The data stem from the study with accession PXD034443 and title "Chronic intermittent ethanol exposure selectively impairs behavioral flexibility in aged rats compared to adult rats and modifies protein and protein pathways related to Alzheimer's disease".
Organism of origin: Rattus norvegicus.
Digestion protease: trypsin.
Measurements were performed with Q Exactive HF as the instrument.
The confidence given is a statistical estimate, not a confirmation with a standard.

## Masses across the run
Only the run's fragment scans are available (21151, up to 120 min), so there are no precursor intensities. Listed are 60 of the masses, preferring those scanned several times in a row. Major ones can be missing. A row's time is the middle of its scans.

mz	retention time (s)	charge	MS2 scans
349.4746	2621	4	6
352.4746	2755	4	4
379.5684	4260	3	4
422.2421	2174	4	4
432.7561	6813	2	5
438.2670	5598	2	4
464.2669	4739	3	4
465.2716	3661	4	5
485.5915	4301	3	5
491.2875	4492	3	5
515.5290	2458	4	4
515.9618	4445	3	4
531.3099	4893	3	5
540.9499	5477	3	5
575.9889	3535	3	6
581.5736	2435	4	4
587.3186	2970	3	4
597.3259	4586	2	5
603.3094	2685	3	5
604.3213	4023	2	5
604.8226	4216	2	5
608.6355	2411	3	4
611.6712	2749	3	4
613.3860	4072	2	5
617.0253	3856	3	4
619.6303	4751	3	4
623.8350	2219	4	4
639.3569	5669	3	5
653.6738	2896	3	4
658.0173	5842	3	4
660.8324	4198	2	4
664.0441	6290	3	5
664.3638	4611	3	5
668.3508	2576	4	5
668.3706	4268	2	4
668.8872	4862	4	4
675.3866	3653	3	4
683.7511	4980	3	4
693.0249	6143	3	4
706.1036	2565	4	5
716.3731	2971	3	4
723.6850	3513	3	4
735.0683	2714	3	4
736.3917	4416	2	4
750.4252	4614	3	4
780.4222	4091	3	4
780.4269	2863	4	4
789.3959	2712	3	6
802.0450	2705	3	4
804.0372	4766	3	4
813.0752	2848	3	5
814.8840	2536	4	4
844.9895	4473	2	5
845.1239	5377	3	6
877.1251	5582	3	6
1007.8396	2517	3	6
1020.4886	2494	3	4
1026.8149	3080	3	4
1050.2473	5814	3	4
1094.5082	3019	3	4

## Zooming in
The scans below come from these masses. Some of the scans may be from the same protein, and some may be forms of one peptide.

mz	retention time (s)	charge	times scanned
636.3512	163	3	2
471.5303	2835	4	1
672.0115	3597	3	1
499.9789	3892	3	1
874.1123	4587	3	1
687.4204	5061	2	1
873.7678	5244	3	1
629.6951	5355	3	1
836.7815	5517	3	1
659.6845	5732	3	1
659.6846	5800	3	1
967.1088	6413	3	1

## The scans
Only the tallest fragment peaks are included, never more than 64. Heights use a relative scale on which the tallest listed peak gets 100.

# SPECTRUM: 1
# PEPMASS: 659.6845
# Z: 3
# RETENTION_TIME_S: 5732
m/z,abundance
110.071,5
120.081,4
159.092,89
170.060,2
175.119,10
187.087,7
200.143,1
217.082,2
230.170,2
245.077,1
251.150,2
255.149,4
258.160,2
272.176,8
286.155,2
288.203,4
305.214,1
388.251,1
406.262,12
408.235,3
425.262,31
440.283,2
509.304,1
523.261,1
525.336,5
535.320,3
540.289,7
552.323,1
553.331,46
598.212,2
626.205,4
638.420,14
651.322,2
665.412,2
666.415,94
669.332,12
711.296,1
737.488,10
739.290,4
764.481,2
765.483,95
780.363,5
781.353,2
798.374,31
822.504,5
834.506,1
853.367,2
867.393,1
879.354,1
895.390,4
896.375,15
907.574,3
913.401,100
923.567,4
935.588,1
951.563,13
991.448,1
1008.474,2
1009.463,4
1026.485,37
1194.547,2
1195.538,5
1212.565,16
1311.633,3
What each peak is: 175.119 = y1, 288.203 = y2, 425.262 = y3, 540.289 = y4, 669.332 = y5, 798.374 = y6, 913.401 = y7, 1026.485 = y8, 1212.565 = y9, 1311.633 = y10, 406.262 = b1, 553.331 = b2, 666.415 = b3, 765.483 = b4, 951.563 = b5, 408.235 = y3-NH3, 523.261 = y4-NH3, 651.322 = y5-H2O, 780.363 = y6-H2O, 781.353 = y6-NH3, 895.390 = y7-H2O, 896.375 = y7-NH3, 1008.474 = y8-H2O, 1009.463 = y8-NH3, 1194.547 = y9-H2O, 1195.538 = y9-NH3, 535.320 = b2-H2O, 525.336 = a2, 638.420 = a3, 737.488 = a4, 923.567 = a5, 217.082 = int(N[Deamidated]E-CO), 245.077 = int(N[Deamidated]E), 251.150 = int(HL), 258.160 = int(VW-CO), 286.155 = int(VW), 110.071 = Imm-H, 120.081 = Imm-F, 159.092 = Imm-W, 305.214 = cleaved tag
Leading candidate: [TMTpro]-TFLVWIN[Deamidated]EEDHLR
Certainty: secure, 99%

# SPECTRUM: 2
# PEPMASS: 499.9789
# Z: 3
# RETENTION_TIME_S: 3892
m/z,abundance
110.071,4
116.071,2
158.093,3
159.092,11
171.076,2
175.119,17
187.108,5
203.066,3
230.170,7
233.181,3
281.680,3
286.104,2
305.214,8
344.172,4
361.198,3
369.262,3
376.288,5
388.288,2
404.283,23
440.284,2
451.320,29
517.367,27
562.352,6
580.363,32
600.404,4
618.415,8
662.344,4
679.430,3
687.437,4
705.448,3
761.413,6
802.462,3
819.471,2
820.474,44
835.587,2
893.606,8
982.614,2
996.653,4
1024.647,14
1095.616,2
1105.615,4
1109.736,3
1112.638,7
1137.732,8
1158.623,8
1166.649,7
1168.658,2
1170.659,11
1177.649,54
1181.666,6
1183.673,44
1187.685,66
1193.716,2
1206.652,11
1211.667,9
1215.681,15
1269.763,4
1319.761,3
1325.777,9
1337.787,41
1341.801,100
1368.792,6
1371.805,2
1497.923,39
What each peak is: 175.119 = y1, 361.198 = y2, 662.344 = y5, 761.413 = y6, 369.262 = b1++, 893.606 = b3, 1024.647 = b4, 1137.732 = b5, 158.093 = y1-NH3, 344.172 = y2-NH3, 996.653 = a4, 1109.736 = a5, 1497.923 = prec, 159.092 = Imm-W, 305.214 = cleaved tag
Leading candidate: [TMTpro]-K[TMTpro]VGMLWR
Certainty: probable, 90%

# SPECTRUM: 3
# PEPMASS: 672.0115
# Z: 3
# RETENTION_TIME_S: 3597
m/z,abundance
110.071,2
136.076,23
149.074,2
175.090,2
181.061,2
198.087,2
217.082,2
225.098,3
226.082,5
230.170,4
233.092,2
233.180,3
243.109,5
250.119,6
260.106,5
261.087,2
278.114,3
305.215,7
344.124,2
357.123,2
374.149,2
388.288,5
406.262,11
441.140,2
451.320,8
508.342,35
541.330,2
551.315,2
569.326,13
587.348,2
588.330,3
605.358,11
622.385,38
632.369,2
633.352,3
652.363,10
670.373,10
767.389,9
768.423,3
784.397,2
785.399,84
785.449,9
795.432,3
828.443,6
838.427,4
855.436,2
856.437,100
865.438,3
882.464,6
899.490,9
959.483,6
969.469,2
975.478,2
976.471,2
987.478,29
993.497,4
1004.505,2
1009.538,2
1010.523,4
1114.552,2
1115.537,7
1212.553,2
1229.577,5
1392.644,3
What each peak is: 451.320 = y1, 508.342 = y2, 622.385 = y3, 785.449 = y4, 899.490 = y5, 406.262 = b1, 569.326 = b2, 670.373 = b3, 785.399 = b4, 856.437 = b5, 987.478 = b6, 1115.537 = b7, 1229.577 = b8, 1392.644 = b9, 605.358 = y3-NH3, 768.423 = y4-NH3, 882.464 = y5-NH3, 1010.523 = y6-NH3, 551.315 = b2-H2O, 652.363 = b3-H2O, 767.389 = b4-H2O, 838.427 = b5-H2O, 969.469 = b6-H2O, 1212.553 = b8-NH3, 541.330 = a2, 828.443 = a5, 959.483 = a6, 217.082 = int(TD), 243.109 = int(QN), 250.119 = int(NY-CO), 260.106 = int(MQ), 278.114 = int(NY), 374.149 = int(MQN), 136.076 = Imm-Y, 305.215 = cleaved tag
Leading candidate: [TMTpro]-TYTDAMQNYNGK[TMTpro]
Certainty: secure, 99%

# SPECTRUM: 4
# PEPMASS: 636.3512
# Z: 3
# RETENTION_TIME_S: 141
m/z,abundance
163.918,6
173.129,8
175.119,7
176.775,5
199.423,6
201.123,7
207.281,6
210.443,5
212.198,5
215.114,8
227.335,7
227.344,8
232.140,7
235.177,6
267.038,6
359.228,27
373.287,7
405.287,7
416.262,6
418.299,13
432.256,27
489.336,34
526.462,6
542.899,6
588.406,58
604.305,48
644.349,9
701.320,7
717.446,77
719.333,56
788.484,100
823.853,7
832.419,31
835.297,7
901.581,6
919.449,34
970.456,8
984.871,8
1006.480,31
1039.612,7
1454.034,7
What each peak is: 175.119 = y1, 232.140 = y2, 432.256 = y4, 604.305 = y6, 719.333 = y7, 832.419 = y8, 919.449 = y9, 1006.480 = y10, 418.299 = b1, 489.336 = b2, 588.406 = b3, 717.446 = b4, 788.484 = b5, 215.114 = y2-NH3, 701.320 = y7-H2O, 173.129 = int(LS-CO), 201.123 = int(LS)
Leading candidate: [TMTpro]-LAVEALSSLDGDLSGR
Certainty: secure, 99%

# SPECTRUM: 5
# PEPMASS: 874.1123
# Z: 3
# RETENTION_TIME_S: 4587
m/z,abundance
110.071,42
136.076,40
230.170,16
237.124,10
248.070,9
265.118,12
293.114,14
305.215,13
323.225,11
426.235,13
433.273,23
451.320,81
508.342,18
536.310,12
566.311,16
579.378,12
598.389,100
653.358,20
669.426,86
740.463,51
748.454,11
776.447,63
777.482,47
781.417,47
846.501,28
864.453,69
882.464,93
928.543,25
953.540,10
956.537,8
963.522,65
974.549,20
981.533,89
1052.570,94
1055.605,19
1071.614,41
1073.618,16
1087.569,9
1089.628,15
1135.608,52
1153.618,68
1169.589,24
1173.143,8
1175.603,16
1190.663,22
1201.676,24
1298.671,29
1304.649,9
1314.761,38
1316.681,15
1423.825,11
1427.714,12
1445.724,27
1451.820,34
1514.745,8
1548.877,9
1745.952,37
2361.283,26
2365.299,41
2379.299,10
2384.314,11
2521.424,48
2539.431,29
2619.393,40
What each peak is: 451.320 = y1, 598.389 = y2, 669.426 = y3, 740.463 = y4, 928.543 = y6, 1175.603 = y8, 1304.649 = y9, 433.273 = b1, 653.358 = b3, 781.417 = b4, 882.464 = b5, 981.533 = b6, 1052.570 = b7, 1153.618 = b8, 1316.681 = b9, 1445.724 = b10, 864.453 = b5-H2O, 963.522 = b6-H2O, 1135.608 = b8-H2O, 1298.671 = b9-H2O, 1427.714 = b10-H2O, 1514.745 = b11-H2O, 953.540 = a6, 237.124 = int(TY-CO), 248.070 = int(SC[Carbamidomethyl]), 265.118 = int(TY), 293.114 = int(YE), 136.076 = Imm-Y, 305.215 = cleaved tag
Leading candidate: [TMTpro]-QYGQTVATYESC[Carbamidomethyl]STAAFK[TMTpro]
Certainty: secure, 99%

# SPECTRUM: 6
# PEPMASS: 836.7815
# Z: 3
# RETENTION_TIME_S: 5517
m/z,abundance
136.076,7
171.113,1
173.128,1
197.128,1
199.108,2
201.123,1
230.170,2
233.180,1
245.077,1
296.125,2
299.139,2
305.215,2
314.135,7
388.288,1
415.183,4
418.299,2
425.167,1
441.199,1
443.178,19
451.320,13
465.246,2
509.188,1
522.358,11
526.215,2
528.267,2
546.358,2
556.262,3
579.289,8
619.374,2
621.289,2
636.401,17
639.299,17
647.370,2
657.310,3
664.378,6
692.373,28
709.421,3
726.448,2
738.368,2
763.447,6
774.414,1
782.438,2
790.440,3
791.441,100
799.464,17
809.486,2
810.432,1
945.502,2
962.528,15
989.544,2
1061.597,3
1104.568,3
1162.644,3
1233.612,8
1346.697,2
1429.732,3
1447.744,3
What each peak is: 451.320 = y1, 522.358 = y2, 636.401 = y3, 799.464 = y4, 962.528 = y5, 1061.597 = y6, 1162.644 = y7, 465.246 = b1, 579.289 = b2, 692.373 = b3, 791.441 = b4, 989.544 = b6, 1104.568 = b7, 1233.612 = b8, 1346.697 = b9, 1447.744 = b10, 619.374 = y3-NH3, 782.438 = y4-NH3, 945.502 = y5-NH3, 774.414 = b4-NH3, 1429.732 = b10-H2O, 664.378 = a3, 763.447 = a4, 171.113 = int(PT-CO), 173.128 = int(TV-CO), 197.128 = int(VP), 199.108 = int(PT), 201.123 = int(TV), 245.077 = int(DE), 296.125 = int(PTD-H2O), 314.135 = int(PTD), 443.178 = int(PTDE), 556.262 = int(PTDEI), 657.310 = int(PTDEIT), 136.076 = Imm-Y, 305.215 = cleaved tag
Leading candidate: [TMTpro]-C[Carbamidomethyl]NLVPTDEITVYYNAK[TMTpro]
Certainty: secure, 99%

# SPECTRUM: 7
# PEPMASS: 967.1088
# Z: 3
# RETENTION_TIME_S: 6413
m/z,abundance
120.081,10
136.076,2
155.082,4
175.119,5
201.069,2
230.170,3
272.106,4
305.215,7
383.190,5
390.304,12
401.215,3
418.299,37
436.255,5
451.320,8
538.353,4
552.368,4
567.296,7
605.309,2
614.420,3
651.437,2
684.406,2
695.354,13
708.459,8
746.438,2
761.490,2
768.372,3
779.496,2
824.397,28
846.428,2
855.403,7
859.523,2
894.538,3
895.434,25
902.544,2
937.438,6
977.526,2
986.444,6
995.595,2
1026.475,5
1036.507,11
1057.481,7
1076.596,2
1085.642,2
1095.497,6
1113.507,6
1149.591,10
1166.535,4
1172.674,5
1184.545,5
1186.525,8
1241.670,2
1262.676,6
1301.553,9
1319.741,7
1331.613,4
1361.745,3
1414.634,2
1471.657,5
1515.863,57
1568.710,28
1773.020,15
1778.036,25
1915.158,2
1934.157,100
What each peak is: 175.119 = y1, 605.309 = y5, 768.372 = y6, 855.403 = y7, 986.444 = y8, 1057.481 = y9, 1186.525 = y10, 1301.553 = y11, 1414.634 = y12, 1471.657 = y13, 1568.710 = y14, 436.255 = b1, 567.296 = b2, 695.354 = b3, 824.397 = b4, 895.434 = b5, 1026.475 = b6, 1113.507 = b7, 1184.545 = b8, 1331.613 = b9, 1095.497 = b7-H2O, 1166.535 = b8-H2O, 383.190 = int(PGID), 120.081 = Imm-F, 136.076 = Imm-Y, 305.215 = cleaved tag
Leading candidate: [TMTpro]-MMQEAMSAFPGIDEAMSYAEVMR
Certainty: secure, 99%

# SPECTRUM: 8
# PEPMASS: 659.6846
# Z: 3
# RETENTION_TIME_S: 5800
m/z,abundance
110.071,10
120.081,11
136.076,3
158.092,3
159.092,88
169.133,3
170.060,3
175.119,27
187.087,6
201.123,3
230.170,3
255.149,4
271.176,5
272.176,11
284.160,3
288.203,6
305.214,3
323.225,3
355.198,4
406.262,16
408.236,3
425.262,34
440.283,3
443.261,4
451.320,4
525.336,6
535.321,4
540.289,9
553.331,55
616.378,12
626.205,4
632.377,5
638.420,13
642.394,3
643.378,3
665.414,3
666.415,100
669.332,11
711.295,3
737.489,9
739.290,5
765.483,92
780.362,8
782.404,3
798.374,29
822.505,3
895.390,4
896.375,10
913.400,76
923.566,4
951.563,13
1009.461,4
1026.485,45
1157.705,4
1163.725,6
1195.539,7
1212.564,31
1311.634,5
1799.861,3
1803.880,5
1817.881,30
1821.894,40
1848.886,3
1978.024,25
The same precursor as scan 1. Shared peaks include that scan's y3, y4, y5, y6, y7, y8, y9 and y10.
What each peak is: 175.119 = y1, 288.203 = y2, 425.262 = y3, 540.289 = y4, 669.332 = y5, 798.374 = y6, 913.400 = y7, 1026.485 = y8, 1212.564 = y9, 1311.634 = y10, 406.262 = b1, 553.331 = b2, 666.415 = b3, 765.483 = b4, 951.563 = b5, 158.092 = y1-NH3, 271.176 = y2-NH3, 408.236 = y3-NH3, 780.362 = y6-H2O, 895.390 = y7-H2O, 896.375 = y7-NH3, 1009.461 = y8-NH3, 1195.539 = y9-NH3, 535.321 = b2-H2O, 525.336 = a2, 638.420 = a3, 737.489 = a4, 923.566 = a5, 110.071 = Imm-H, 120.081 = Imm-F, 159.092 = Imm-W, 305.214 = cleaved tag
Leading candidate: [TMTpro]-TFLVWIN[Deamidated]EEDHLR
Certainty: secure, 99%

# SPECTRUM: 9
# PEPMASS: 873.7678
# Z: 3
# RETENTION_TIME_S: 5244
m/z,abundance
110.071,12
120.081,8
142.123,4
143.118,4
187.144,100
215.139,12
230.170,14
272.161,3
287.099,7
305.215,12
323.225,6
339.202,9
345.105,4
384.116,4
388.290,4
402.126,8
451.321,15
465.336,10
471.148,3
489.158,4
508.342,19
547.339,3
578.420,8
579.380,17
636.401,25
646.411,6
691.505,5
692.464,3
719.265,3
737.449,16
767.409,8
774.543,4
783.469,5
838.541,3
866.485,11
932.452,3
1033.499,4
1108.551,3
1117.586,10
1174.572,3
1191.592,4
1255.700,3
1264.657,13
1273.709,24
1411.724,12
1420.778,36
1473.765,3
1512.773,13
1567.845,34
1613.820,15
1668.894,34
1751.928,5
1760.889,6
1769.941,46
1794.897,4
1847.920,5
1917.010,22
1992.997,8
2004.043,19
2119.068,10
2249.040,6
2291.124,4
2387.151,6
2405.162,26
What each peak is: no ion series assigned
Leading candidate: no peptide assigned

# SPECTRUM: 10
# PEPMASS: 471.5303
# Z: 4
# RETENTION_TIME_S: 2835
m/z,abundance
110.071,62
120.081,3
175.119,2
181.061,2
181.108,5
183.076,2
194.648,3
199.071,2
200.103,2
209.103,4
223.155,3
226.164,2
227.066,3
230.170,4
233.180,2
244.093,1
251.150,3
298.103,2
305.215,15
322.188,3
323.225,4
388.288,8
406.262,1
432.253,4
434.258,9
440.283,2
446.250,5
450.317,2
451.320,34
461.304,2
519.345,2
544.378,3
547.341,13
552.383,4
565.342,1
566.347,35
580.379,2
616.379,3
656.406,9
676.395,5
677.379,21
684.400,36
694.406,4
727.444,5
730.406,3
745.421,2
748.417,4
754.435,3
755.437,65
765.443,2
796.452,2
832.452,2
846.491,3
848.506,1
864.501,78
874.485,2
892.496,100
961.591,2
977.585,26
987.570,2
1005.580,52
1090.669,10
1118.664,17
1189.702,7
What each peak is: 451.320 = y1, 226.164 = y1++, 566.347 = y2, 694.406 = y3, 765.443 = y4, 434.258 = b1, 547.341 = b2, 684.400 = b3, 755.437 = b4, 892.496 = b5, 1005.580 = b6, 1118.664 = b7, 1189.702 = b8, 676.395 = y3-H2O, 677.379 = y3-NH3, 748.417 = y4-NH3, 874.485 = b5-H2O, 987.570 = b6-H2O, 406.262 = a1, 519.345 = a2, 656.406 = a3, 727.444 = a4, 864.501 = a5, 977.585 = a6, 1090.669 = a7, 181.108 = int(HA-CO), 200.103 = int(AQ), 209.103 = int(HA), 223.155 = int(LH-CO), 244.093 = int(QD), 251.150 = int(LH), 322.188 = int(LHA), 110.071 = Imm-H, 305.215 = cleaved tag
Leading candidate: [TMTpro]-ELHAHLLAQDK[TMTpro]
Certainty: secure, 99%

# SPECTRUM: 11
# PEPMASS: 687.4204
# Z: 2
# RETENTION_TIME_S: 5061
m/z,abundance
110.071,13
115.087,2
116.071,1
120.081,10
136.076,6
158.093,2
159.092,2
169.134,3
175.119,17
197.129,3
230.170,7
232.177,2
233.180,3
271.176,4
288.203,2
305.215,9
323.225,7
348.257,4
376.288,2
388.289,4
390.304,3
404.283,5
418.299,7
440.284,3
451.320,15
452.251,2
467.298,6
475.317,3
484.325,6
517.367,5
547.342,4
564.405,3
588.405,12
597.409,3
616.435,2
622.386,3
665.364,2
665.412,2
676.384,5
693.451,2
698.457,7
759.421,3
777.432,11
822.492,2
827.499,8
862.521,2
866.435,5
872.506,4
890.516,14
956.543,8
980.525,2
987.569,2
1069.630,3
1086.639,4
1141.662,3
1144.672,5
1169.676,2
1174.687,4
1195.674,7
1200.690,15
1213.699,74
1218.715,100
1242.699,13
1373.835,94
What each peak is: 175.119 = y1, 288.203 = y2, 484.325 = y4, 597.409 = y5, 698.457 = y6, 827.499 = y7, 956.543 = y8, 418.299 = b1, 547.342 = b2, 676.384 = b3, 777.432 = b4, 890.516 = b5, 987.569 = b6, 1086.639 = b7, 158.093 = y1-NH3, 271.176 = y2-NH3, 467.298 = y4-NH3, 759.421 = b4-H2O, 872.506 = b5-H2O, 390.304 = a1, 862.521 = a5, 1373.835 = prec, 305.215 = cleaved tag
Leading candidate: [TMTpro]-LEETLPVIR
Certainty: secure, 99%

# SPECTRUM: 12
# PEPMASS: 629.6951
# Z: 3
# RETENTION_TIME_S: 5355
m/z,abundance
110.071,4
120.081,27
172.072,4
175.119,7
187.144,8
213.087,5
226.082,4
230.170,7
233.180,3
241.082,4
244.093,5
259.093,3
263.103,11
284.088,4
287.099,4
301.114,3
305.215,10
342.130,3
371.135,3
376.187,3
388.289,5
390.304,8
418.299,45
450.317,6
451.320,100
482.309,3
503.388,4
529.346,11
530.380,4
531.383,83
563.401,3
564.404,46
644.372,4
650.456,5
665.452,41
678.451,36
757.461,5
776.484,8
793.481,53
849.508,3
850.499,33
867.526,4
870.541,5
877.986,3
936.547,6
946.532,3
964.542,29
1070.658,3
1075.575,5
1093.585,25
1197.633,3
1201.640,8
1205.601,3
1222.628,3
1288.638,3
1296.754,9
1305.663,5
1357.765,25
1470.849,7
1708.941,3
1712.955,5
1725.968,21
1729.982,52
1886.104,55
What each peak is: 451.320 = y1, 564.404 = y2, 665.452 = y3, 418.299 = b1, 531.383 = b2, 678.451 = b3, 793.481 = b4, 850.499 = b5, 964.542 = b6, 1093.585 = b7, 1222.628 = b8, 776.484 = y4-H2O, 946.532 = b6-H2O, 1075.575 = b7-H2O, 1205.601 = b8-NH3, 1305.663 = b9-H2O, 390.304 = a1, 503.388 = a2, 650.456 = a3, 936.547 = a6, 172.072 = int(GN), 226.082 = int(NE-H2O), 241.082 = int(EE-H2O), 244.093 = int(NE), 259.093 = int(EE), 263.103 = int(FD), 287.099 = int(DGN), 301.114 = int(GNE), 376.187 = int(IFD), 120.081 = Imm-F, 305.215 = cleaved tag
Leading candidate: [TMTpro]-LIFDGNEETLK[TMTpro]
Certainty: secure, 99%
Probable co-eluting peptide: [TMTpro]-ERPETVLIDLIQR, charge 3, m/z 629.37; its peaks: 175.119 = y1, 529.346 = y4, 644.372 = y5, 757.461 = y6, 870.541 = y7, 1070.658 = y9, 1296.754 = y11, 1357.765 = b9, 1470.849 = b10

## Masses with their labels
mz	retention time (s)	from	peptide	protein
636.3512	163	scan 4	[TMTpro]-LAVEALSSLDGDLSGR	Ckb
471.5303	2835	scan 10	[TMTpro]-ELHAHLLAQDK[TMTpro]	Cpt2
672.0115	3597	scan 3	[TMTpro]-TYTDAMQNYNGK[TMTpro]	Tspan7
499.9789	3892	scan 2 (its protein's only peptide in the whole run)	[TMTpro]-K[TMTpro]VGMLWR	Eif4g1 (rests on one peptide)
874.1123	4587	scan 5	[TMTpro]-QYGQTVATYESC[Carbamidomethyl]STAAFK[TMTpro]	Cpt2
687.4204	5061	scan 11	[TMTpro]-LEETLPVIR	Get3
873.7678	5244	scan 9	unlabelled	-
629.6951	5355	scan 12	[TMTpro]-LIFDGNEETLK[TMTpro]	Cpt2
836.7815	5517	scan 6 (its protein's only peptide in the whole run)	[TMTpro]-C[Carbamidomethyl]NLVPTDEITVYYNAK[TMTpro]	Iars1 (rests on one peptide)
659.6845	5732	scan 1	[TMTpro]-TFLVWIN[Deamidated]EEDHLR	Ckb
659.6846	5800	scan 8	[TMTpro]-TFLVWIN[Deamidated]EEDHLR	Ckb
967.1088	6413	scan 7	[TMTpro]-MMQEAMSAFPGIDEAMSYAEVMR	Get3

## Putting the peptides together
- Scans 1, 4 and 8: 2 peptides of Creatine kinase B-type (Ckb, P07335). These scans cover residues 157-172 and 224-236 of its 381 residues.
- Scans 5, 10 and 12: 3 peptides of Carnitine O-palmitoyltransferase 2, mitochondrial (Cpt2, P18886). These scans cover residues 94-104, 306-316 and 478-495 of its 658 residues.
- Scans 7 and 11: 2 peptides of ATPase Get3 (Get3, G3V9T7). These scans cover residues 131-153 and 222-230 of its 348 residues.